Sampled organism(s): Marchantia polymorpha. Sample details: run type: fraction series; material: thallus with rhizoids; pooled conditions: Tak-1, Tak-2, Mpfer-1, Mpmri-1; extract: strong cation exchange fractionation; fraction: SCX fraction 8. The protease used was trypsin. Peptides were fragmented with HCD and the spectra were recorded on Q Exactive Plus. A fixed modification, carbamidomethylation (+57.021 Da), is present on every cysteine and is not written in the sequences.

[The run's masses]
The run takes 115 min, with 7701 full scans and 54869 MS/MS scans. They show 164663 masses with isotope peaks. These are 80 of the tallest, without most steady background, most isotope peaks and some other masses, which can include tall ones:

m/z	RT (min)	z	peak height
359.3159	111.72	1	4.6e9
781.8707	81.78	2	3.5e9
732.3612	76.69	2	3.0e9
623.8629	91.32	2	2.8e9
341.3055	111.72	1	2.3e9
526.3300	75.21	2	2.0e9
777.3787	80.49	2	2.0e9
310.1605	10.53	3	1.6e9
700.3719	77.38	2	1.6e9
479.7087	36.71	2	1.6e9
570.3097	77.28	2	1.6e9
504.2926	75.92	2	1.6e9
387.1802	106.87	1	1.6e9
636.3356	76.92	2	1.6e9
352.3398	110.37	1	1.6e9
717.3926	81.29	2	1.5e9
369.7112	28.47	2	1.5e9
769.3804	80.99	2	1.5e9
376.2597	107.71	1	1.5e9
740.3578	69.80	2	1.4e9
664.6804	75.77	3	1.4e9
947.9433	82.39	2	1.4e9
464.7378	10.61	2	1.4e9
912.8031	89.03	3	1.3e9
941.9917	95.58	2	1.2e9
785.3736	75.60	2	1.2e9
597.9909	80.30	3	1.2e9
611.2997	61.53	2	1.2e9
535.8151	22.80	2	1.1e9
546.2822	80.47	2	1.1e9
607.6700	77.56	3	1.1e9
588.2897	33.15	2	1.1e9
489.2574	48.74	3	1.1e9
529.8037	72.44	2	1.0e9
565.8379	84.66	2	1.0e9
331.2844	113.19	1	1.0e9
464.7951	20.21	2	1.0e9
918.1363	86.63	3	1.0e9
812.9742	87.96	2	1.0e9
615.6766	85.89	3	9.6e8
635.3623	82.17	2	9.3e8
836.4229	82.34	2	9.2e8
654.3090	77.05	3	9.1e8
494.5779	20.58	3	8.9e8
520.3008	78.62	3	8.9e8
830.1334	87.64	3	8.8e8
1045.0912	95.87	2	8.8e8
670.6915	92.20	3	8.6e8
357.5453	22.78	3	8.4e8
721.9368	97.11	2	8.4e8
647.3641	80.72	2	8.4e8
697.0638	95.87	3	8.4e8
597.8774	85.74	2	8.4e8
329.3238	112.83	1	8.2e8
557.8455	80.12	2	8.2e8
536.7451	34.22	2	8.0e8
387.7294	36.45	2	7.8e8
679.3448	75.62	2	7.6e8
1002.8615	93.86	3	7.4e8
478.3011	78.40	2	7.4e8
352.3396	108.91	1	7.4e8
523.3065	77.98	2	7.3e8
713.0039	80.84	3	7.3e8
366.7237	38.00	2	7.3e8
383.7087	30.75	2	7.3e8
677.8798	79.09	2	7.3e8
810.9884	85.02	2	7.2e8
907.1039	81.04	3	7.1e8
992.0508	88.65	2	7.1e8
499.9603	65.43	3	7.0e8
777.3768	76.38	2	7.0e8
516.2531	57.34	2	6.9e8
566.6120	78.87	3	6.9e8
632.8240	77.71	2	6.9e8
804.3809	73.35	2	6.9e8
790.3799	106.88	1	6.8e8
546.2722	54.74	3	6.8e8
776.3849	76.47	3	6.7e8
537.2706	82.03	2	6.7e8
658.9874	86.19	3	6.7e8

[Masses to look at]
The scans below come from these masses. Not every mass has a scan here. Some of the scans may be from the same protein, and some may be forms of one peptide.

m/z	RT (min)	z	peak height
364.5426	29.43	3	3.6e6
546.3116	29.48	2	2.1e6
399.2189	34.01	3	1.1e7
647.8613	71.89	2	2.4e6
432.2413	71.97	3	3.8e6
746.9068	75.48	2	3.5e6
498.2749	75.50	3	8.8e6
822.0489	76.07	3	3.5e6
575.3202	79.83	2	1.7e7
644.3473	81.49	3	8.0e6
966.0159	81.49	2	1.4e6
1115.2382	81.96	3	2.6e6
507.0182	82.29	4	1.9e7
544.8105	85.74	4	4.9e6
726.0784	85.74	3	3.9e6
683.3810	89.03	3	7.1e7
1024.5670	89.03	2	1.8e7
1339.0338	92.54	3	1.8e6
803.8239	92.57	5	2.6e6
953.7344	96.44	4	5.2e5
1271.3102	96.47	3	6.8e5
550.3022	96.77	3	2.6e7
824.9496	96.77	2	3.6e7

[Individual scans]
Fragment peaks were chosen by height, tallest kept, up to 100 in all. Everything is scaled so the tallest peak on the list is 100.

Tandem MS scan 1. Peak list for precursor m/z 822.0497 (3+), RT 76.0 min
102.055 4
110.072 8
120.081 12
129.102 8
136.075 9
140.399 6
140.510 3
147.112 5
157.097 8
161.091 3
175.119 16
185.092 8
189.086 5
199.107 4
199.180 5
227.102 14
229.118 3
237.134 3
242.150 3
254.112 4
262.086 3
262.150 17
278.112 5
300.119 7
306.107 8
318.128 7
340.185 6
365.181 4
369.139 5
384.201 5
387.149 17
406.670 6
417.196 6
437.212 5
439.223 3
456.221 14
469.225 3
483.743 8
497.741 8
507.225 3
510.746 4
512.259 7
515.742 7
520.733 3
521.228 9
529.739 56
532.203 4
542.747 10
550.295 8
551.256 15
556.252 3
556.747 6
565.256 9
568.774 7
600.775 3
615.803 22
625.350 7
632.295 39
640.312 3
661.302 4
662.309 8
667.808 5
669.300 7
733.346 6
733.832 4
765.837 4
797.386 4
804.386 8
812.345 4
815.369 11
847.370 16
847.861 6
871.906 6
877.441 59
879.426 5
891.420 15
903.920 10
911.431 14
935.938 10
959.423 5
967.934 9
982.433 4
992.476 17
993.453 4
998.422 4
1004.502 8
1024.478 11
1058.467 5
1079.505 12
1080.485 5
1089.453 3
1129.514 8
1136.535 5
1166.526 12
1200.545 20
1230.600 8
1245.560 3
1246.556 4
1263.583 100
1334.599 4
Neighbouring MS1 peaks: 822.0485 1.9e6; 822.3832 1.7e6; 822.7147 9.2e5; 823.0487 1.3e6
Candidates, best first: {"FVHQIGDNM[Oxidation]AAPSSDPTELFDR as its M+1 isotope": "very strong, 99%"}
From: Protein CHLORORESPIRATORY REDUCTION 6, chloroplastic (Mp_5g09020, A0AAF6BGG4)
What each peak is: imm E = 102.06, imm H = 110.07, imm F = 120.08, internal PS-CO = 157.10, y1 = 175.12, internal PS = 185.09, internal PT = 199.11, internal VH = 237.13, internal QI = 242.15, internal NM[Oxidation] = 262.09, internal SDP = 300.12, b3 = 384.20, internal PSSD = 387.15, y3 = 437.21, y7 2+ = 439.22, b8 2+ = 456.22, b4 = 512.26, b9-H2O 2+ = 520.73, b9-NH3 2+ = 521.23, b9 2+ = 529.74, y4 = 550.30, b10-H2O 2+ = 556.25, b10-NH3 2+ = 556.75, b10 2+ = 565.26, b11 2+ = 600.78, b5 = 625.35, y11 2+ = 632.30, y5-NH3 = 662.31, y12 2+ = 667.81, b7 = 797.39, y7 = 877.44, b8 = 911.43, y18-NH3 2+ = 967.93, y8 = 992.48, b9 = 1058.47, y9 = 1079.51, b10 = 1129.51, y10 = 1166.53, b11 = 1200.55, y11-H2O = 1245.56, y11-NH3 = 1246.56, y11 = 1263.58

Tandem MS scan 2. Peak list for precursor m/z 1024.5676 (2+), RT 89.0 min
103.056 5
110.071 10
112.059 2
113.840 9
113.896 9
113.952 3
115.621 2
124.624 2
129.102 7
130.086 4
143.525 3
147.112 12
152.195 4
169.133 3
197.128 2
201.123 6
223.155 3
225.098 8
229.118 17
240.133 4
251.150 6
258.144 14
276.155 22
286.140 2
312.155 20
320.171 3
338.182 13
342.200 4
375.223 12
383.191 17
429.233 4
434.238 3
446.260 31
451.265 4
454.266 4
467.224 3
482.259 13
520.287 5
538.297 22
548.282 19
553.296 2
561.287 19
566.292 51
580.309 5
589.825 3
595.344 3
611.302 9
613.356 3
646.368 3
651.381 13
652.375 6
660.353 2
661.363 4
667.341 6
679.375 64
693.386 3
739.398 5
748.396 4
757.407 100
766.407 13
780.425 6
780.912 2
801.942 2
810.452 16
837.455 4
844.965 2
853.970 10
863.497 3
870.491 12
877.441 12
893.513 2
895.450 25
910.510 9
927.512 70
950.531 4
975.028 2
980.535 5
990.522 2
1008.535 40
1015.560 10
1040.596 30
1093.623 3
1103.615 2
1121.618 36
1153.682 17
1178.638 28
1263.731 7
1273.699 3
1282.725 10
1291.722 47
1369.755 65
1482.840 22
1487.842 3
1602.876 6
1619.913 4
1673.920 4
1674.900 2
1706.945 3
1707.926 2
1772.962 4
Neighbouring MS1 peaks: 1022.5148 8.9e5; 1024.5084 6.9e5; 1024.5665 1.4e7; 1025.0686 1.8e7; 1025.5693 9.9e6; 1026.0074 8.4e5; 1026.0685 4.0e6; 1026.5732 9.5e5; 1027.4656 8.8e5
Candidates, best first: {"VEISHISELIGLPVDAVEK": "very strong, 99%"}
From: PCI domain-containing protein (AXG93_620s1090, A0A176VSE1)
What each peak is: imm H = 110.07, y1-H2O = 129.10, y1-NH3 = 130.09, y1 = 147.11, internal PV-CO = 169.13, internal PV = 197.13, a2 = 201.12, internal HI-CO = 223.16, internal SH = 225.10, b2 = 229.12, internal HI = 251.15, y2-H2O = 258.14, y2 = 276.16, internal VDA = 286.14, internal PVD = 312.16, internal ISH-H2O = 320.17, internal ISH = 338.18, b3 = 342.20, y3 = 375.22, internal PVDA = 383.19, b4 = 429.23, y4 = 446.26, internal ISHI = 451.27, internal EISH = 467.22, internal PVDAV = 482.26, a5 = 538.30, b5-H2O = 548.28, y5 = 561.29, b5 = 566.29, b11 2+ = 589.83, internal PVDAVE = 611.30, b12 2+ = 646.37, a6 = 651.38, y6 = 660.35, b6-H2O = 661.36, b6 = 679.38, y7-H2O = 739.40, b7-H2O = 748.40, y7 = 757.41, b7 = 766.41, b15 2+ = 801.94, y15 2+ = 810.45, b16 2+ = 837.46, y16-H2O 2+ = 844.97, y16 2+ = 853.97, y8 = 870.49, b8-H2O = 877.44, b8 = 895.45, y17 2+ = 910.51, y9 = 927.51, y18 2+ = 975.03, a9 = 980.54, b9-H2O = 990.52, b9 = 1008.54, precursor-H2O 2+ = 1015.56, y10 = 1040.60, a10 = 1093.62, b10-H2O = 1103.62, b10 = 1121.62, y11 = 1153.68, b11 = 1178.64, a12 = 1263.73, y12 = 1282.73, b12 = 1291.72, y13 = 1369.76, y14 = 1482.84, b14 = 1487.84, b15 = 1602.88, b16 = 1673.92, b17 = 1772.96

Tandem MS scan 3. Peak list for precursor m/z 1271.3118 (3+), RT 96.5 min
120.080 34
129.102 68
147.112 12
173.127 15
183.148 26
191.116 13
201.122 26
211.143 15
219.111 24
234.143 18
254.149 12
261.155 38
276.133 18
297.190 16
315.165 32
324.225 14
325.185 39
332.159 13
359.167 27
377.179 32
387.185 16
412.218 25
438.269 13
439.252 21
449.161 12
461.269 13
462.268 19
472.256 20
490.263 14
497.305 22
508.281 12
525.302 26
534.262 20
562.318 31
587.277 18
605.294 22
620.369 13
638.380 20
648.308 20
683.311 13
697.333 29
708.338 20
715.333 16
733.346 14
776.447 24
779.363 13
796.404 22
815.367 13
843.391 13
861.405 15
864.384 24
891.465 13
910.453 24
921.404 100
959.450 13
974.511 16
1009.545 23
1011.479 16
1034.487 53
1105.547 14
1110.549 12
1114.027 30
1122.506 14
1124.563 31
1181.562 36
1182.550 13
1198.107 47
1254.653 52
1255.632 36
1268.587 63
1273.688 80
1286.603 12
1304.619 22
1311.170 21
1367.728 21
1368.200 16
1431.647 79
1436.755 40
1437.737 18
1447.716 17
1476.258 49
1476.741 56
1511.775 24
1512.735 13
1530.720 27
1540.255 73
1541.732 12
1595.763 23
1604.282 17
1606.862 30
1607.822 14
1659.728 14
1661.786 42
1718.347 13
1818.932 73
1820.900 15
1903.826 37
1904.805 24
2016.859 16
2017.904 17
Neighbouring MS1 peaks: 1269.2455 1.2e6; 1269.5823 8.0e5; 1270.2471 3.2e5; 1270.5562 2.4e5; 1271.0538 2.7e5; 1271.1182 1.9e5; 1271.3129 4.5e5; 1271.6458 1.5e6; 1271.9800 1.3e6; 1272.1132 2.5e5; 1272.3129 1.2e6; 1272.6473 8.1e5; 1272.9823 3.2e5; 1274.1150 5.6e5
Candidates, best first: {"FAGTLDQGAGCLIIFDDAKPDGIYPATLDTITNISK": "very strong, 99%"}
From: PCI domain-containing protein (AXG93_620s1090, A0A176VSE1)
What each peak is: imm F = 120.08, y1-H2O = 129.10, y1 = 147.11, a2 = 191.12, b2 = 219.11, y2 = 234.14, b3 = 276.13, internal AKP = 297.19, internal DAK = 315.17, internal YPA = 332.16, b4-H2O = 359.17, b4 = 377.18, internal GTLD = 387.19, internal DAKP = 412.22, internal FDDA = 449.16, y4 = 461.27, a5 = 462.27, b5-H2O = 472.26, b5 = 490.26, y5 = 562.32, b6-H2O = 587.28, b6 = 605.29, b7-H2O = 715.33, b7 = 733.35, y7 = 776.45, b9-H2O = 843.39, b9 = 861.41, y8 = 891.47, y19 2+ = 1009.55, y21 2+ = 1124.56, y22 2+ = 1198.11, y23 2+ = 1254.65, y12 = 1273.69, b13-H2O = 1286.60, b13 = 1304.62, y24 2+ = 1311.17, y25 2+ = 1367.73, y13 = 1436.76, y26 2+ = 1447.72, y27 2+ = 1476.26, y28 2+ = 1511.78, y29 2+ = 1540.26, y30 2+ = 1604.28, y15 = 1606.86, b16-H2O = 1661.79, y32 2+ = 1718.35, y17 = 1818.93

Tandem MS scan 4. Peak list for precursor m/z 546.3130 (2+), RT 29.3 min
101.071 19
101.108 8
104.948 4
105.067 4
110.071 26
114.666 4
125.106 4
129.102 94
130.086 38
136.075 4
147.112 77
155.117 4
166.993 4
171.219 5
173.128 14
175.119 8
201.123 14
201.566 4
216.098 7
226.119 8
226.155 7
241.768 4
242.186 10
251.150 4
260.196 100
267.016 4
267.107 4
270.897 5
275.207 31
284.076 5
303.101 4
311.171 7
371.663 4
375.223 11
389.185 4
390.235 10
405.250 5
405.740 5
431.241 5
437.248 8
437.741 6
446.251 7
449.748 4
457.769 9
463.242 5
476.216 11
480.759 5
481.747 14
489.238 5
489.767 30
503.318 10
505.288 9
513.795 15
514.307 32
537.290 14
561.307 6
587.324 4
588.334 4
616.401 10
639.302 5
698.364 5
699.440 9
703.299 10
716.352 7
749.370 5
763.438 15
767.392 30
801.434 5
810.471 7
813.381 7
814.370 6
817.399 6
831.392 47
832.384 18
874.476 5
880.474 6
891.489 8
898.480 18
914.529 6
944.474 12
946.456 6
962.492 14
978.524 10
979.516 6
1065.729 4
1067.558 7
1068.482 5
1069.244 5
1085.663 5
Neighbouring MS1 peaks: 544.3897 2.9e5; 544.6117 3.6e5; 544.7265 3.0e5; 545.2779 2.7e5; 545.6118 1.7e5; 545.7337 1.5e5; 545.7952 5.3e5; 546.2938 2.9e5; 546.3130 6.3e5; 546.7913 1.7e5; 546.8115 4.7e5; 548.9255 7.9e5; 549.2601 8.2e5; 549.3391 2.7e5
Candidates, best first: {"LSQM[Oxidation]ILDKK": "strong, 90%"}
From: PCI domain-containing protein (AXG93_620s1090, A0A176VSE1)
What each peak is: imm Q = 101.07, imm K = 101.11, y1-H2O = 129.10, y1-NH3 = 130.09, y1 = 147.11, a2 = 173.13, b2 = 201.12, y2 = 275.21, b3-H2O = 311.17, internal QM[Oxidation]I = 389.19, y3 = 390.24, y7-H2O 2+ = 437.25, y7-NH3 2+ = 437.74, y7 2+ = 446.25, y8-CH4SO 2+ = 457.77, b4 = 476.22, y8-H2O 2+ = 480.76, internal M[Oxidation]ILD = 489.24, y8 2+ = 489.77, y4 = 503.32, precursor-CH4SO 2+ = 514.31, y5 = 616.40, y6-CH4SO = 699.44, y6 = 763.44, y7-NH3 = 874.48, y7 = 891.49, y8-CH4SO = 914.53, y8 = 978.52
Likely interfering peptide: KPM[Oxidation]TIEDLK (2+), giving b2 = 226.16, y2 = 260.20, y3 = 375.22, b5 = 587.32, b7 = 831.39, b8 = 944.47

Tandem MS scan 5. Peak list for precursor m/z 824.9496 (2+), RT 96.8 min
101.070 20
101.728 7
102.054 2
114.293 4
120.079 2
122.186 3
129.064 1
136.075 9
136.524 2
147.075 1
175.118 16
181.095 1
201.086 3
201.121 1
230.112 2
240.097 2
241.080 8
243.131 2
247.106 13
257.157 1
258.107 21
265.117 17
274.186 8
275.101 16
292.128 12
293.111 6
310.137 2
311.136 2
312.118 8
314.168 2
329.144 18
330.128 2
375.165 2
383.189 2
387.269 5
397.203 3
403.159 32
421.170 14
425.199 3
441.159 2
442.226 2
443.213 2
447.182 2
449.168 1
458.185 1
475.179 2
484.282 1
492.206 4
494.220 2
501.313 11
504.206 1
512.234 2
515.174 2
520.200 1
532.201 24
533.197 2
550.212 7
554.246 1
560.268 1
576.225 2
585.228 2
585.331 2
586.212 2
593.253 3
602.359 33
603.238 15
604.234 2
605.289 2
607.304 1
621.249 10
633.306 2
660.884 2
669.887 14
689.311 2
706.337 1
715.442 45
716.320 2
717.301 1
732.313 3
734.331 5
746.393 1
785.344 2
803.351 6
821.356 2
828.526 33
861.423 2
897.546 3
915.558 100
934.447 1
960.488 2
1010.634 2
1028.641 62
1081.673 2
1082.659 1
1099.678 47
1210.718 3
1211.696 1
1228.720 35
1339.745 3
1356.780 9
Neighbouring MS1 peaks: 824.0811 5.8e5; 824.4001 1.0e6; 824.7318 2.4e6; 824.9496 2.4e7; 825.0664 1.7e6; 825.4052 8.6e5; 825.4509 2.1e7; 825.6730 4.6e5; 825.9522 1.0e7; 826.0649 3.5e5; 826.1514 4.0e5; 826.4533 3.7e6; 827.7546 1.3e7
Candidates, best first: {"EYQEALSLLTNLVR": "very strong, 99%"}
From: PCI domain-containing protein (AXG93_620s1090, A0A176VSE1)
What each peak is: imm Q = 101.07, a1 = 102.05, imm Y = 136.08, y1 = 175.12, internal EA = 201.09, internal LS = 201.12, internal QE-CO = 230.11, internal QE-H2O = 240.10, y2-NH3 = 257.16, internal QE = 258.11, a2 = 265.12, y2 = 274.19, b2-H2O = 275.10, internal YQ = 292.13, b2 = 293.11, internal QEA-H2O = 311.14, internal EAL = 314.17, internal QEA = 329.14, y3 = 387.27, b3-H2O = 403.16, b3 = 421.17, internal QEAL = 442.23, y4-NH3 = 484.28, internal YQEA = 492.21, y4 = 501.31, b4-H2O = 532.20, b4 = 550.21, y5-NH3 = 585.33, a5 = 593.25, y5 = 602.36, b5-H2O = 603.24, b5 = 621.25, y12-H2O 2+ = 669.89, a6 = 706.34, y6 = 715.44, b6-H2O = 716.32, b6-NH3 = 717.30, b6 = 734.33, b7-H2O = 803.35, b7 = 821.36, y7 = 828.53, y8-H2O = 897.55, y8 = 915.56, b8 = 934.45, y9-H2O = 1010.63, y9 = 1028.64, y10-H2O = 1081.67, y10-NH3 = 1082.66, y10 = 1099.68, y11-H2O = 1210.72, y11-NH3 = 1211.70, y11 = 1228.72, y12-NH3 = 1339.75, y12 = 1356.78

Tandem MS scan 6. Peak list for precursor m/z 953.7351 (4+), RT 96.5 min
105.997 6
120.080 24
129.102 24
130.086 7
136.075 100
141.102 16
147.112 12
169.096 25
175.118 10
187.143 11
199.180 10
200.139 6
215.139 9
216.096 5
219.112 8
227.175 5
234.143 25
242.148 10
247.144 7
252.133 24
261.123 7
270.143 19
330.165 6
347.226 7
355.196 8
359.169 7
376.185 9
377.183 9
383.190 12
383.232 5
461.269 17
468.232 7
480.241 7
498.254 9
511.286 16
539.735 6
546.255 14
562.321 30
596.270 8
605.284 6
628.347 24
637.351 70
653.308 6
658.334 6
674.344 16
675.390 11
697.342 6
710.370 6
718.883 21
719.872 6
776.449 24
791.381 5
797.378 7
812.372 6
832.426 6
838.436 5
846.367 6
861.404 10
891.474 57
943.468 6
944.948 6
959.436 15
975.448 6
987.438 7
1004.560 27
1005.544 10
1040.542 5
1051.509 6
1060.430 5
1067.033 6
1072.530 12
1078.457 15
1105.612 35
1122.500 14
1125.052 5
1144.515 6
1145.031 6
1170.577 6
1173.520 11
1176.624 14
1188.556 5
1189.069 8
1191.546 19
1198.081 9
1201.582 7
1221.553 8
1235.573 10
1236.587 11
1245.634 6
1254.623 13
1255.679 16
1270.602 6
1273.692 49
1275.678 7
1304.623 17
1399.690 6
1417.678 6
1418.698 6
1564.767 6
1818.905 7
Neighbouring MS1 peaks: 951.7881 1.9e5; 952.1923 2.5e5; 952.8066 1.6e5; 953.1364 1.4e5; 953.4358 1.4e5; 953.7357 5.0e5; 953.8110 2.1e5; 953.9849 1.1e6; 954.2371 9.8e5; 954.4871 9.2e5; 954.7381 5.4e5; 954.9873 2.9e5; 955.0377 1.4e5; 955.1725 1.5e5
Same neutral mass as scan 3, in a different charge state and at about the same time. Shared peaks include that scan's b13, y1, y2, y4, y5, y7, y8 and y12.
Candidates, best first: {"FAGTLDQGAGCLIIFDDAKPDGIYPATLDTITNISK": "very strong, 99%"}
From: PCI domain-containing protein (AXG93_620s1090, A0A176VSE1)
What each peak is: imm F = 120.08, y1-H2O = 129.10, y1-NH3 = 130.09, imm Y = 136.08, internal PA-CO = 141.10, y1 = 147.11, internal PA = 169.10, internal TL-CO = 187.14, internal LI-CO = 199.18, internal AK = 200.14, internal TL = 215.14, internal TN = 216.10, b2 = 219.11, internal LI = 227.18, y2 = 234.14, internal PAT-H2O = 252.13, internal YP = 261.12, internal PAT = 270.14, internal TLD = 330.17, y3 = 347.23, b4-H2O = 359.17, internal IFD = 376.19, b4 = 377.18, internal PDGI = 383.19, y4 = 461.27, internal PATLD = 498.25, internal PDGIY = 546.26, y5 = 562.32, b6 = 605.28, y12-H2O 2+ = 628.35, y12 2+ = 637.35, y6 = 675.39, y13-NH3 2+ = 710.37, y13 2+ = 718.88, y7 = 776.45, b9 = 861.40, y8 = 891.47, y9 = 1004.56, b11 = 1078.46, y10 = 1105.61, b12-H2O = 1173.52, b12 = 1191.55, y23-H2O 2+ = 1245.63, y12-H2O = 1255.68, y12 = 1273.69, b13 = 1304.62, b14-H2O = 1399.69, b15 = 1564.77

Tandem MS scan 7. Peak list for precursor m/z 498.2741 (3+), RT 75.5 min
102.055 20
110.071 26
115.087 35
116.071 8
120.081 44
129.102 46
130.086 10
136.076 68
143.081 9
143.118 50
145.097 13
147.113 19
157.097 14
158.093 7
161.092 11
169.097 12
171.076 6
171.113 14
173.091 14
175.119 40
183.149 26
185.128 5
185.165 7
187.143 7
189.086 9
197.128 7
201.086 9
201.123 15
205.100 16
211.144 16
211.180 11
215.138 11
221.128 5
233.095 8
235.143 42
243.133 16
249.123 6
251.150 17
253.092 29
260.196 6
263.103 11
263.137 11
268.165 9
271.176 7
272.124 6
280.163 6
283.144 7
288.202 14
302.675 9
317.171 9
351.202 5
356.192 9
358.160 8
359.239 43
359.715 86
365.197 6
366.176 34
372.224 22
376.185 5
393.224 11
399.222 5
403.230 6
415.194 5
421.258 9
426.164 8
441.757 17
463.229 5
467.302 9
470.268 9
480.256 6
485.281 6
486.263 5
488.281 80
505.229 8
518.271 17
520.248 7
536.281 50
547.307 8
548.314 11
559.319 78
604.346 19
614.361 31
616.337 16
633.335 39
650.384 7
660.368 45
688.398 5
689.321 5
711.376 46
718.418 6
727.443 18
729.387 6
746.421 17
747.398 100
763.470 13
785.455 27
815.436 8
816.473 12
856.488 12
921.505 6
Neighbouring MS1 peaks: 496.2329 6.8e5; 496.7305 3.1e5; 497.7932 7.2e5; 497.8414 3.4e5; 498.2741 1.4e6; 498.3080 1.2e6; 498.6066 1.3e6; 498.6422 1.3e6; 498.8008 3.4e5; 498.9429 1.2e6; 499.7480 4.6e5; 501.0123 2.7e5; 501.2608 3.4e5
Candidates, best first: {"GILHDPISTAEALR": "very strong, 99%"}
From: PCI domain-containing protein (AXG93_620s1090, A0A176VSE1)
What each peak is: imm E = 102.06, imm H = 110.07, a2 = 143.12, y1-NH3 = 158.09, b2 = 171.11, y1 = 175.12, y2-NH3 = 271.18, internal AEA = 272.12, y5 2+ = 280.16, y2 = 288.20, b6 2+ = 317.17, y3 = 359.24, y7-H2O 2+ = 365.20, internal LHD = 366.18, internal PIST = 399.22, b4 = 421.26, internal LHDP = 463.23, y4-H2O = 470.27, y4 = 488.28, b5-H2O = 518.27, b5 = 536.28, y5 = 559.32, b6 = 633.34, y6 = 660.37, y7-H2O = 729.39, b7 = 746.42, y7 = 747.40, b8-H2O = 815.44
Likely interfering peptide: VYFDIEIGGKPAGK (3+), giving y1 = 147.11, b2 = 263.14, y4 = 372.22, y7 = 614.36, y8 = 727.44, y9 = 856.49

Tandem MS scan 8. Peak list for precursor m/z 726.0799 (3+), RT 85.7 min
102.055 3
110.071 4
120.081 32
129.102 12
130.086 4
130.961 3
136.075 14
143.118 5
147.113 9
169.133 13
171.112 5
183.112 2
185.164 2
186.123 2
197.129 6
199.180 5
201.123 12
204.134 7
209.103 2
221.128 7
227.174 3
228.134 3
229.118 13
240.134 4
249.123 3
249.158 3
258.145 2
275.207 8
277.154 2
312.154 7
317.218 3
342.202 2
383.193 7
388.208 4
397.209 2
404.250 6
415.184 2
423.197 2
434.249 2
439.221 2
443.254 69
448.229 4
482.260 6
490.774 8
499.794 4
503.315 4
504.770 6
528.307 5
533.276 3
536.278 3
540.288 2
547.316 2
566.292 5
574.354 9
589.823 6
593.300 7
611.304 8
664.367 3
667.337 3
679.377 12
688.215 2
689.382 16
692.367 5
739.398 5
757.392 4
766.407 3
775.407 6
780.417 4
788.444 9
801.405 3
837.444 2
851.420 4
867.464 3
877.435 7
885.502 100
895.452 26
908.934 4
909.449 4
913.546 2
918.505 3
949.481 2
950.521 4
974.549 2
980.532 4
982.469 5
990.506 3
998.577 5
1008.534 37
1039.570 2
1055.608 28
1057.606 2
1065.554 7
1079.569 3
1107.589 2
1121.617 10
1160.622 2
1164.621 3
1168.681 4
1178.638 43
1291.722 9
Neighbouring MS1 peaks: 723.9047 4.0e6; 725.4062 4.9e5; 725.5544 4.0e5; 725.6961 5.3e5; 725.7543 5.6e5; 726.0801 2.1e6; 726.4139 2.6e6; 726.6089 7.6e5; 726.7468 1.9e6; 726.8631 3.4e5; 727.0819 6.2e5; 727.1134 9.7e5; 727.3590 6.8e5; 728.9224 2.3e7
Against scan 2, this peptide measures about 128.10 Da heavier. The peaks in common include scan 2's b7, b8, b9, b10, b11, b11 2+, b12 and y1. Shifted by that mass: that scan's y2 to 404.25 (y3 here), y3 to 503.32 (y4 here), y4 to 574.35 (y5 here), y5 to 689.38 (y6 here), y6 to 788.44 (y7 here).
Candidates, best first: {"VEISHISELIGLPVDAVEKK": "very strong, 99%"}
From: PCI domain-containing protein (AXG93_620s1090, A0A176VSE1)
What each peak is: imm E = 102.06, imm H = 110.07, y1-H2O = 129.10, y1-NH3 = 130.09, internal IG-CO = 143.12, y1 = 147.11, internal PV-CO = 169.13, internal IG = 171.11, internal PV = 197.13, internal LI-CO = 199.18, a2 = 201.12, internal LI = 227.17, b2 = 229.12, internal EK-H2O = 240.13, internal EK = 258.15, y2 = 275.21, internal PVD = 312.15, b3 = 342.20, internal PVDA = 383.19, y3 = 404.25, internal DAVE = 415.18, y8-H2O 2+ = 434.25, b8-H2O 2+ = 439.22, y8 2+ = 443.25, b8 2+ = 448.23, internal PVDAV = 482.26, y9 2+ = 499.79, y4 = 503.32, b9 2+ = 504.77, y10 2+ = 528.31, b5 = 566.29, y5 = 574.35, b11 2+ = 589.82, internal PVDAVE = 611.30, b6 = 679.38, y6 = 689.38, b7 = 766.41, y7 = 788.44, b8-H2O = 877.44, y8 = 885.50, b8 = 895.45, y18 2+ = 974.55, a9 = 980.53, y9 = 998.58, b9 = 1008.53, y10 = 1055.61, b10 = 1121.62, b11-H2O = 1160.62, y11 = 1168.68, b11 = 1178.64, b12 = 1291.72

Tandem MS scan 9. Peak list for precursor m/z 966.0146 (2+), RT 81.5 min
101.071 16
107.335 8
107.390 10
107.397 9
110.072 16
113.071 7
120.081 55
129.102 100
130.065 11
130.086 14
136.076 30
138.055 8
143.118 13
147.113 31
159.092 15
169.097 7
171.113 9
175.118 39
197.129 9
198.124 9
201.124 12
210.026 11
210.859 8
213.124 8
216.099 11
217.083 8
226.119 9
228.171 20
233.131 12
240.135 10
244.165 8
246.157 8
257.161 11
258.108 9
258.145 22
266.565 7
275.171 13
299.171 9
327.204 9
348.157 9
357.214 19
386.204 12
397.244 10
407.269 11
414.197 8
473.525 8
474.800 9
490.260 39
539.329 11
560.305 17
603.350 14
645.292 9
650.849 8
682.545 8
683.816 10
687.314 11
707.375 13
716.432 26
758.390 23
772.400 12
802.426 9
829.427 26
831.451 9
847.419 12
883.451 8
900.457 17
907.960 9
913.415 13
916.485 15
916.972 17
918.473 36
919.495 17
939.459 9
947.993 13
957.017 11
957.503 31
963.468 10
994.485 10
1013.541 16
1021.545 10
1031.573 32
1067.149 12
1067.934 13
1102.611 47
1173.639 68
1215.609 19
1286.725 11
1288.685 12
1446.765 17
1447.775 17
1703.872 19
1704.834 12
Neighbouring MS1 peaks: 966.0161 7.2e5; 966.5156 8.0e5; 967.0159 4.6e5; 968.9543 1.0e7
Candidates, best first: {"VKEQCIAALSDLLSQQK": "very strong, 99%"}
From: PCI domain-containing protein (AXG93_620s1090, A0A176VSE1)
What each peak is: imm Q = 101.07, y1-H2O = 129.10, y1-NH3 = 130.09, y1 = 147.11, internal LS = 201.12, internal SQ = 216.10, b2 = 228.17, y2-H2O = 257.16, internal EQ = 258.11, y2-NH3 = 258.15, y2 = 275.17, b3 = 357.21, y3-NH3 = 386.20, y4 = 490.26, y5 = 603.35, b5 = 645.29, y6 = 716.43, b6 = 758.39, b7 = 829.43, y7 = 831.45, b8-NH3 = 883.45, b8 = 900.46, y16-NH3 2+ = 907.96, y16 2+ = 916.49, y8 = 918.47, precursor-H2O 2+ = 957.02, precursor-NH3 2+ = 957.50, b9 = 1013.54, y9 = 1031.57, y10 = 1102.61, y11 = 1173.64, b11 = 1215.61, y12 = 1286.73, y13 = 1446.77, y13 13C = 1447.78, y15 = 1703.87

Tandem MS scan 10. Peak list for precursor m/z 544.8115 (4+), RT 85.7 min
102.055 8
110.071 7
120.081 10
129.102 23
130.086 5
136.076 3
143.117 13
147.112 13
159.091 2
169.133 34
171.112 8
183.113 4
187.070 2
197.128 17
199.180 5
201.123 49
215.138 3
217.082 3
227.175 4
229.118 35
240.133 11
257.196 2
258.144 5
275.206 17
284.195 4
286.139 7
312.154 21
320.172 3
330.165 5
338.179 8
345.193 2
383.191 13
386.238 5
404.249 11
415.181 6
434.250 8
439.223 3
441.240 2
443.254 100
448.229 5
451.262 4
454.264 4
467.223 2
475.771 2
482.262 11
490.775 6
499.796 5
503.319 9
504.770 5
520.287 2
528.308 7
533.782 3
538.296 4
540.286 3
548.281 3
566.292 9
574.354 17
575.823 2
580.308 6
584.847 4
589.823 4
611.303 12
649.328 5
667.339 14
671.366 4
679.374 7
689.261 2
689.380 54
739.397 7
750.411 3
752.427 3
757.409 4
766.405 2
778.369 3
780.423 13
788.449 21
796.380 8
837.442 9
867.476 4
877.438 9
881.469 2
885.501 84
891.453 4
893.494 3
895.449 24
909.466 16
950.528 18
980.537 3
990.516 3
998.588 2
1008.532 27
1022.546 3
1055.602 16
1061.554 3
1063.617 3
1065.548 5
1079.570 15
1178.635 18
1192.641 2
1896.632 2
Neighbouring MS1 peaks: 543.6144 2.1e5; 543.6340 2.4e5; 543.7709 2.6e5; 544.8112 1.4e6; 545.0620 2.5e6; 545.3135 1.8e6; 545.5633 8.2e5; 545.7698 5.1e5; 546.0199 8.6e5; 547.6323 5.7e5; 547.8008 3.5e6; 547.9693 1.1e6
The same neutral mass as scan 8, in a different charge state and at about the same time. Recurring here: scan 8's y6, y7, y8, y8 2+, y9, y9 2+, y10 and y10 2+.
Candidates, best first: {"VEISHISELIGLPVDAVEKK": "very strong, 99%"}
From: PCI domain-containing protein (AXG93_620s1090, A0A176VSE1)
What each peak is: imm E = 102.06, imm H = 110.07, y1-H2O = 129.10, y1-NH3 = 130.09, internal IG-CO = 143.12, y1 = 147.11, internal PV-CO = 169.13, internal IG = 171.11, internal DA = 187.07, internal PV = 197.13, internal LI-CO = 199.18, a2 = 201.12, internal SE = 217.08, internal LI = 227.18, b2 = 229.12, internal EK-H2O = 240.13, y2-H2O = 257.20, internal EK = 258.14, y2 = 275.21, internal LIG = 284.20, internal VDA = 286.14, internal PVD = 312.15, internal ISH-H2O = 320.17, internal EIS = 330.17, internal ISH = 338.18, y6 2+ = 345.19, internal PVDA = 383.19, y3-H2O = 386.24, y3 = 404.25, internal DAVE = 415.18, y8-H2O 2+ = 434.25, b8-H2O 2+ = 439.22, y8 2+ = 443.25, b8 2+ = 448.23, internal ISHI = 451.26, internal EISH = 467.22, internal PVDAV = 482.26, y9 2+ = 499.80, y4 = 503.32, b9 2+ = 504.77, y10 2+ = 528.31, a5 = 538.30, b5-H2O = 548.28, b5 = 566.29, y5 = 574.35, y11 2+ = 584.85, b11 2+ = 589.82, internal PVDAVE = 611.30, y6-H2O = 671.37, b6 = 679.37, y6 = 689.38, b7 = 766.41, y7 = 788.45, b8-H2O = 877.44, y8 = 885.50, b8 = 895.45, a9 = 980.54, b9-H2O = 990.52, y9 = 998.59, b9 = 1008.53, y10 = 1055.60, b11 = 1178.64

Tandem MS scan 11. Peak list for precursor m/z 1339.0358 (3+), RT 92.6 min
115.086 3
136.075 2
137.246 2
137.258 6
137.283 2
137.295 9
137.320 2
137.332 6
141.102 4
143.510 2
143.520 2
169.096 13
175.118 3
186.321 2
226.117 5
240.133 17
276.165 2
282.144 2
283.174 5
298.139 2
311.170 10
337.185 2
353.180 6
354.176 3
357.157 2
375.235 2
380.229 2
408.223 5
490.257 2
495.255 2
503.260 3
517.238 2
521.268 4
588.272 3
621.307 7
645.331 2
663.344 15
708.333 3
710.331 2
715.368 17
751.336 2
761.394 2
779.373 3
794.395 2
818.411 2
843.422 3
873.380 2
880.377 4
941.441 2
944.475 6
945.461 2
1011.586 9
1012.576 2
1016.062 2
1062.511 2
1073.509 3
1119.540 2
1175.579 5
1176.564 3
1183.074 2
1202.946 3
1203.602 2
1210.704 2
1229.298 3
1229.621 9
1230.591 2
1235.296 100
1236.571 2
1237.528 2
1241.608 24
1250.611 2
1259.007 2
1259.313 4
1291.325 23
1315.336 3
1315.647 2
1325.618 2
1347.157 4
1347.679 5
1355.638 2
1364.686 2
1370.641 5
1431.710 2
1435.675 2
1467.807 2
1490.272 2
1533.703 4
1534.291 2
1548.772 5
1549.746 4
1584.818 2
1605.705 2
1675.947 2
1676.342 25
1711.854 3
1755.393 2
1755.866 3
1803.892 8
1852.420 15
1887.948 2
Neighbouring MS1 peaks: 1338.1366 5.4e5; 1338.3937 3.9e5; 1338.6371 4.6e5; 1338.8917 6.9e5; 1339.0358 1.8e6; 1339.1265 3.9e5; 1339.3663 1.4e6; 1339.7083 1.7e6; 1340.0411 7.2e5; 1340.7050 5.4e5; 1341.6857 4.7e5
Candidates, best first: {"AAPAPPSAPSTSYNATSEVLAHAIEIQEAKPEEAIAILR as its M+1 isotope": "strong, 90%"}
From: PCI domain-containing protein (AXG93_620s1090, A0A176VSE1)
What each peak is: a2 = 115.09, imm Y = 136.08, y1 = 175.12, b3 = 240.13, a4 = 283.17, b4 = 311.17, a5 = 380.23, b5 = 408.22, b8-H2O = 645.33, b8 = 663.34, y9 = 1011.59, y18 2+ = 1016.06, y11 = 1210.70, y13 = 1467.81, y27 2+ = 1490.27, y31 2+ = 1676.34, y33 2+ = 1755.39, y36 2+ = 1887.95

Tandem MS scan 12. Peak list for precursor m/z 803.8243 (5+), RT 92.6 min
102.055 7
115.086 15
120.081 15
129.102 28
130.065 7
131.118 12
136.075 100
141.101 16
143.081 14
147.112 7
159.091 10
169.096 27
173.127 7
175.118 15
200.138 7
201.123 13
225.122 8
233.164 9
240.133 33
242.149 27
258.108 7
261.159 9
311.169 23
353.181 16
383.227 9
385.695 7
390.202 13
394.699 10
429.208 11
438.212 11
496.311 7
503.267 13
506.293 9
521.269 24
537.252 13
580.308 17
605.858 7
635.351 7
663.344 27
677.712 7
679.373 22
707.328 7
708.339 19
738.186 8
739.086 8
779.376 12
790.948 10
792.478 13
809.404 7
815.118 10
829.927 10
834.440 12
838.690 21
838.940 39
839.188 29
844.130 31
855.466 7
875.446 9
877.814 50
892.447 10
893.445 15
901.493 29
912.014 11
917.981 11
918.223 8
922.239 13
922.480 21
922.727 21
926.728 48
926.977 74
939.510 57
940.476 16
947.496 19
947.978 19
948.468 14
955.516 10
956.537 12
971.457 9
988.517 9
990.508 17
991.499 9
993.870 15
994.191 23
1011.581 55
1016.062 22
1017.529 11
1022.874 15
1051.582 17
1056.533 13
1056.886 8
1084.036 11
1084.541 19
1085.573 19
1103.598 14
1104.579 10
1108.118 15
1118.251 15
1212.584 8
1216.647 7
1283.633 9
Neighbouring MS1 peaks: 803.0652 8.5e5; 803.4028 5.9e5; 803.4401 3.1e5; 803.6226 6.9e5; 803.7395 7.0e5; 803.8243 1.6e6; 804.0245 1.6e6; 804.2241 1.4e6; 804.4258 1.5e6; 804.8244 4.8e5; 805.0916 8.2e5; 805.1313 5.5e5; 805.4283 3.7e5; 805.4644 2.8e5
Candidates, best first: {"AAPAPPSAPSTSYNATSEVLAHAIEIQEAKPEEAIAILR as its M+1 isotope": "strong, 95%"}
From: PCI domain-containing protein (AXG93_620s1090, A0A176VSE1)
What each peak is: imm E = 102.06, a2 = 115.09, imm Y = 136.08, b2 = 143.08, y1 = 175.12, b3 = 240.13, b4 = 311.17, internal APPS = 353.18, y9 2+ = 506.29, internal PAPPSA = 521.27, y11 2+ = 605.86, a8 = 635.35, b8 = 663.34, y18 3+ = 677.71, y20 3+ = 739.09, y14 2+ = 790.95, y22 3+ = 815.12, y23 3+ = 844.13, y15 2+ = 855.47, y24 3+ = 877.81, y25 3+ = 901.49, y16 2+ = 912.01, y26 3+ = 939.51, b11 = 948.47, y27 3+ = 993.87, y9 = 1011.58, y18 2+ = 1016.06, y28 3+ = 1022.87, y19 2+ = 1051.58, y30 3+ = 1085.57, y20 2+ = 1108.12

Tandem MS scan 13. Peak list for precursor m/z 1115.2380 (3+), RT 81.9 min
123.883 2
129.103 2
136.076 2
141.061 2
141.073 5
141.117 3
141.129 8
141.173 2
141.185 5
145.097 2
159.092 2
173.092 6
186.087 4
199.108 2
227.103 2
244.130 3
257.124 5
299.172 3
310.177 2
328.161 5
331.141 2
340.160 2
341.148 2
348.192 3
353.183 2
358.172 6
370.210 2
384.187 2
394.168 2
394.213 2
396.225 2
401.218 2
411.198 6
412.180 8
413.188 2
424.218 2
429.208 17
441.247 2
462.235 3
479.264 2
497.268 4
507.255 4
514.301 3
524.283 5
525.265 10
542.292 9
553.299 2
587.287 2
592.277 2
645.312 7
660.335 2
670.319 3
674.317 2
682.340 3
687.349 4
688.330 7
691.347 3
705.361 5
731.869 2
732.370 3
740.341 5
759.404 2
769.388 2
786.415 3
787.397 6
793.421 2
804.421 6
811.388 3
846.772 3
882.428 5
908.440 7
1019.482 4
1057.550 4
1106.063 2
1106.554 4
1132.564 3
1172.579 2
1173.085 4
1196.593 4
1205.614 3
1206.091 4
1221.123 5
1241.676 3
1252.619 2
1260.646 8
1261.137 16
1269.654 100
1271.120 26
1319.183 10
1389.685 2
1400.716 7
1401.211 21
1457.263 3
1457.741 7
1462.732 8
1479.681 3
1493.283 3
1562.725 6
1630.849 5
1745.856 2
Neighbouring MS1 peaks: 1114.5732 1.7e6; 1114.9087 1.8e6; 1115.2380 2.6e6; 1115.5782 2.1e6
Candidates, best first: {"TAANAIYVPPAQQGTIDLQSGILHAEEKDYK as its M+2 isotope": "very strong, 99%"}
From: PCI domain-containing protein (AXG93_620s1090, A0A176VSE1)
What each peak is: y1-H2O = 129.10, imm Y = 136.08, a2 = 145.10, b2 = 173.09, internal AN = 186.09, b3 = 244.13, internal QQ = 257.12, internal NAI = 299.17, y2 = 310.18, internal AQQ = 328.16, b4-H2O = 340.16, b4-NH3 = 341.15, internal AIY = 348.19, b4 = 358.17, internal ANAI = 370.21, a5 = 401.22, b5-H2O = 411.20, b5-NH3 = 412.18, b5 = 429.21, internal NAIY = 462.24, a6 = 514.30, b6-H2O = 524.28, b6-NH3 = 525.27, b6 = 542.29, y4 = 553.30, y5 = 682.34, b7-H2O = 687.35, b7-NH3 = 688.33, b7 = 705.36, b8-H2O = 786.42, b8-NH3 = 787.40, b8 = 804.42, y6 = 811.39, y7 = 882.43, y8 = 1019.48, y9 = 1132.56, y21 2+ = 1172.58, y21 2+ 13C = 1173.09, y22 2+ = 1221.12, y23-H2O 2+ = 1260.65, y23-NH3 2+ = 1261.14, y23 2+ = 1269.65, y24 2+ = 1319.18, y12 = 1389.69, y25 2+ = 1400.72, y25 2+ 13C = 1401.21, y26 2+ = 1457.26, y14 = 1630.85, y15 = 1745.86

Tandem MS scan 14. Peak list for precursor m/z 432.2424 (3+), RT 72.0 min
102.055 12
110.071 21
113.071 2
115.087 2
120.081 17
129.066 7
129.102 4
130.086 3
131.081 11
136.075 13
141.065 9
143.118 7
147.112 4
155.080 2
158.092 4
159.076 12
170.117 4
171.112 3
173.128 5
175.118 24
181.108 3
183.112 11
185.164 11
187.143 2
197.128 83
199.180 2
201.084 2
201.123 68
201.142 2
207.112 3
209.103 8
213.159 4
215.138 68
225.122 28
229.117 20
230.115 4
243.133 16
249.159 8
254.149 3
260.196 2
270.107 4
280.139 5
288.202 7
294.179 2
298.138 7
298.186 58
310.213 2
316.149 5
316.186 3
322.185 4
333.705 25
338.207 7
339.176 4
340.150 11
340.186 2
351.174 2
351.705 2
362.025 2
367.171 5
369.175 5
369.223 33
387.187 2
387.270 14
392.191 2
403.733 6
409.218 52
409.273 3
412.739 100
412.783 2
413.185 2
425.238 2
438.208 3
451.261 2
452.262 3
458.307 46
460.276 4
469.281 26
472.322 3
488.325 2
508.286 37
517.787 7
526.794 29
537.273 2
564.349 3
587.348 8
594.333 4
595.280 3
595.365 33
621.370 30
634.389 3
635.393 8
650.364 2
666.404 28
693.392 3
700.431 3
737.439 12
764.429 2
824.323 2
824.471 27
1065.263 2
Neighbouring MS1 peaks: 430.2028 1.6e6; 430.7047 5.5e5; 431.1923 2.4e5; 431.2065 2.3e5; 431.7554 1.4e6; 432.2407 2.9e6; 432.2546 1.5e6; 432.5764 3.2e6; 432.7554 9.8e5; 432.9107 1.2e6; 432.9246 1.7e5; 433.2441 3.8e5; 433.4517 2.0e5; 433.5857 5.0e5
Candidates, best first: {"ELDLSAAHAVLR": "very strong, 99%"}
From: Protein CHLORORESPIRATORY REDUCTION 6, chloroplastic (Mp_5g09020, A0AAF6BGG4)
What each peak is: a1 = 102.06, imm H = 110.07, internal SA-CO = 131.08, internal SA-H2O = 141.07, internal AV-CO = 143.12, y1-NH3 = 158.09, internal SA = 159.08, internal AV = 171.11, internal LS-CO = 173.13, y1 = 175.12, internal AH-CO = 181.11, internal LS-H2O = 183.11, internal VL-CO = 185.16, internal LS = 201.12, internal AH = 209.10, internal VL = 213.16, a2 = 215.14, b2-H2O = 225.12, internal LD = 229.12, b2 = 243.13, internal AAH = 280.14, y2 = 288.20, internal DLS-H2O = 298.14, y5 2+ = 298.19, internal DLS = 316.15, y6 2+ = 333.71, b3-H2O = 340.15, internal AAHA = 351.17, internal SAAH = 367.17, y7 2+ = 369.22, internal DLSA = 387.19, y3 = 387.27, y8-H2O 2+ = 403.73, y8 2+ = 412.74, y4 = 458.31, y9-H2O 2+ = 460.28, y9 2+ = 469.28, y10-H2O 2+ = 517.79, y10 2+ = 526.79, y5 = 595.37, y6 = 666.40, y7 = 737.44, y8 = 824.47

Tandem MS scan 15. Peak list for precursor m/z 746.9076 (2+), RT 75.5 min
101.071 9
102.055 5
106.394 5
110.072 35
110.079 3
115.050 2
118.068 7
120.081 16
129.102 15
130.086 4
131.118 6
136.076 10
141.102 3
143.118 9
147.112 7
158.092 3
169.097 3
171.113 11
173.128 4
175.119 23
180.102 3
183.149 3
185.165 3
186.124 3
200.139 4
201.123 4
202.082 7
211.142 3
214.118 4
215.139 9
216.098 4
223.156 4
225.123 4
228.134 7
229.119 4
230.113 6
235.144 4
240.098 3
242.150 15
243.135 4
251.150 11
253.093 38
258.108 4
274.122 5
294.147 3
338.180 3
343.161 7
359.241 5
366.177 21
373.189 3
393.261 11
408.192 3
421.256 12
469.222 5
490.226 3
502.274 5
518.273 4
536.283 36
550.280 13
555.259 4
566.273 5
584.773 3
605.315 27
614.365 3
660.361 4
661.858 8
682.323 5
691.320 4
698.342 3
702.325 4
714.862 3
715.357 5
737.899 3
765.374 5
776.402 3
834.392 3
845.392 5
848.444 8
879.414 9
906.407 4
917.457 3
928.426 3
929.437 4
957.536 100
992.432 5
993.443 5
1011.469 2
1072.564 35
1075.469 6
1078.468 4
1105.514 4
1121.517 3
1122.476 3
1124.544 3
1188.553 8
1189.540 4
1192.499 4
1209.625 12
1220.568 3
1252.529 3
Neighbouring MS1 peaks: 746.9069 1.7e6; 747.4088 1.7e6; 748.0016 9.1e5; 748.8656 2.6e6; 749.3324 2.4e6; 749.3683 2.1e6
The same neutral mass as scan 7, in a different charge state and at about the same time. Recurring here: that scan's b2, b4, b5, y1 and y3.
Candidates, best first: {"GILHDPISTAEALR": "very strong, 99%"}
From: PCI domain-containing protein (AXG93_620s1090, A0A176VSE1)
What each peak is: imm E = 102.06, imm H = 110.07, a2 = 143.12, y1-NH3 = 158.09, b2 = 171.11, internal IS-CO = 173.13, y1 = 175.12, internal PI-CO = 183.15, internal IS = 201.12, internal PI = 211.14, internal LH-CO = 223.16, internal LH = 251.15, internal HD = 253.09, y3 = 359.24, internal LHD = 366.18, a4 = 393.26, b4 = 421.26, b5-H2O = 518.27, b5 = 536.28, y11 2+ = 605.32, y12 2+ = 661.86, precursor-H2O 2+ = 737.90, y9 = 957.54, y10 = 1072.56, y11 = 1209.63

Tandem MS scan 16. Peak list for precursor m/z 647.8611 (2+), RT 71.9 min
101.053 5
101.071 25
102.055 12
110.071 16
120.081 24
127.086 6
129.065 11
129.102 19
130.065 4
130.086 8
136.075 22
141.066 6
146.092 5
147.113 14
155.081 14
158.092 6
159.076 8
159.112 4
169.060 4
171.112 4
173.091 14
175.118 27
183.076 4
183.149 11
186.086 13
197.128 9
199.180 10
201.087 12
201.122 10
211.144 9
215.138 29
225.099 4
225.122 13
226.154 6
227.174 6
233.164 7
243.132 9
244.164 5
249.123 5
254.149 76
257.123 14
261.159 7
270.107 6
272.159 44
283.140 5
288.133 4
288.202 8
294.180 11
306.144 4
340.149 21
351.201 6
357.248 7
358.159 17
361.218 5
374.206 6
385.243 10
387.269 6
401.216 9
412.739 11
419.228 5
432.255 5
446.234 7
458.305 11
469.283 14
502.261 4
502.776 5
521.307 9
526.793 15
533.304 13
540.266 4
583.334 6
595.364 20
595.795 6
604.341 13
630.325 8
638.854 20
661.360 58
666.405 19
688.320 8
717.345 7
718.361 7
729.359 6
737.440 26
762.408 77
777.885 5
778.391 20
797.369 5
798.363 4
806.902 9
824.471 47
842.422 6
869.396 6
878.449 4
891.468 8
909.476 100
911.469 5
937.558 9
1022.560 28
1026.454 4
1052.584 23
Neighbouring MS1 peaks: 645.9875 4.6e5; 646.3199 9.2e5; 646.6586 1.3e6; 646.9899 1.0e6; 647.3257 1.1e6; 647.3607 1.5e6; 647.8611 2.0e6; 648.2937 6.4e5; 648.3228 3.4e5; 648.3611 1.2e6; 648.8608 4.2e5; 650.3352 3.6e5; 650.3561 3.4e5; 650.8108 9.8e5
The same neutral mass as scan 14, at another charge and at about the same time. Recurring here: scan 14's y4, y5, y6, y7, y8, y8 2+, y9 2+ and y10 2+.
Candidates, best first: {"ELDLSAAHAVLR": "very strong, 99%"}
From: Protein CHLORORESPIRATORY REDUCTION 6, chloroplastic (Mp_5g09020, A0AAF6BGG4)
What each peak is: a1 = 102.06, imm H = 110.07, y1-NH3 = 158.09, y1 = 175.12, a2 = 215.14, b2-H2O = 225.12, b2 = 243.13, internal LSA-H2O = 254.15, internal LSA = 272.16, y2 = 288.20, b3-H2O = 340.15, b3 = 358.16, y3 = 387.27, y8 2+ = 412.74, y4 = 458.31, y9 2+ = 469.28, y10 2+ = 526.79, b5-H2O = 540.27, y11 2+ = 583.33, y5 = 595.36, precursor-H2O 2+ = 638.85, y6 = 666.41, y7 = 737.44, y8 = 824.47, y9 = 937.56, y10 = 1052.58

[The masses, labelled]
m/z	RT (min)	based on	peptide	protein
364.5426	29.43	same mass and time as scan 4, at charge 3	LSQM[Oxidation]ILDKK	PCI domain-containing protein (A0A176VSE1)
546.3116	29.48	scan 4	LSQM[Oxidation]ILDKK	PCI domain-containing protein (A0A176VSE1)
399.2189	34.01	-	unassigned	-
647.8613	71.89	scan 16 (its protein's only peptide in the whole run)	ELDLSAAHAVLR	Protein CHLORORESPIRATORY REDUCTION 6, chloroplastic (A0AAF6BGG4) (rests on one peptide)
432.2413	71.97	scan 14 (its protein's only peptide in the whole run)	ELDLSAAHAVLR	Protein CHLORORESPIRATORY REDUCTION 6, chloroplastic (A0AAF6BGG4) (rests on one peptide)
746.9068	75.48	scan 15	GILHDPISTAEALR	PCI domain-containing protein (A0A176VSE1)
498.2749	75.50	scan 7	GILHDPISTAEALR	PCI domain-containing protein (A0A176VSE1)
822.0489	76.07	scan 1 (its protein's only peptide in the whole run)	FVHQIGDNM[Oxidation]AAPSSDPTELFDR as its M+1 isotope	Protein CHLORORESPIRATORY REDUCTION 6, chloroplastic (A0AAF6BGG4) (rests on one peptide)
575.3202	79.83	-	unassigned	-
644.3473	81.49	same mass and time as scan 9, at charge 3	VKEQCIAALSDLLSQQK	PCI domain-containing protein (A0A176VSE1)
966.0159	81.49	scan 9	VKEQCIAALSDLLSQQK	PCI domain-containing protein (A0A176VSE1)
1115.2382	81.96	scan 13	TAANAIYVPPAQQGTIDLQSGILHAEEKDYK as its M+2 isotope	PCI domain-containing protein (A0A176VSE1)
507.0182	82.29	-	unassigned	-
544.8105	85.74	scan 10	VEISHISELIGLPVDAVEKK	PCI domain-containing protein (A0A176VSE1)
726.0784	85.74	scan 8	VEISHISELIGLPVDAVEKK	PCI domain-containing protein (A0A176VSE1)
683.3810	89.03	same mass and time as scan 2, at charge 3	VEISHISELIGLPVDAVEK	PCI domain-containing protein (A0A176VSE1)
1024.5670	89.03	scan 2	VEISHISELIGLPVDAVEK	PCI domain-containing protein (A0A176VSE1)
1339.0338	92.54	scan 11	AAPAPPSAPSTSYNATSEVLAHAIEIQEAKPEEAIAILR as its M+1 isotope	PCI domain-containing protein (A0A176VSE1)
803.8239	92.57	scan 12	AAPAPPSAPSTSYNATSEVLAHAIEIQEAKPEEAIAILR as its M+1 isotope	PCI domain-containing protein (A0A176VSE1)
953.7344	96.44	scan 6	FAGTLDQGAGCLIIFDDAKPDGIYPATLDTITNISK	PCI domain-containing protein (A0A176VSE1)
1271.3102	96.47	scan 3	FAGTLDQGAGCLIIFDDAKPDGIYPATLDTITNISK	PCI domain-containing protein (A0A176VSE1)
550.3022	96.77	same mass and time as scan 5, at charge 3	EYQEALSLLTNLVR	PCI domain-containing protein (A0A176VSE1)
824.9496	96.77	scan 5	EYQEALSLLTNLVR	PCI domain-containing protein (A0A176VSE1)

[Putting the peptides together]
- Scans 1, 14 and 16: 2 peptides of Protein CHLORORESPIRATORY REDUCTION 6, chloroplastic (Mp_5g09020, A0AAF6BGG4). These scans cover residues 116-127 and 129-150 of its 278 residues.
- Scans 2, 3, 4, 5, 6, 7, 8, 9, 10, 11, 12, 13 and 15: 9 peptides of PCI domain-containing protein (AXG93_620s1090, A0A176VSE1). These scans cover residues 122-191, 272-285, 325-355 and 474-538 of its 552 residues.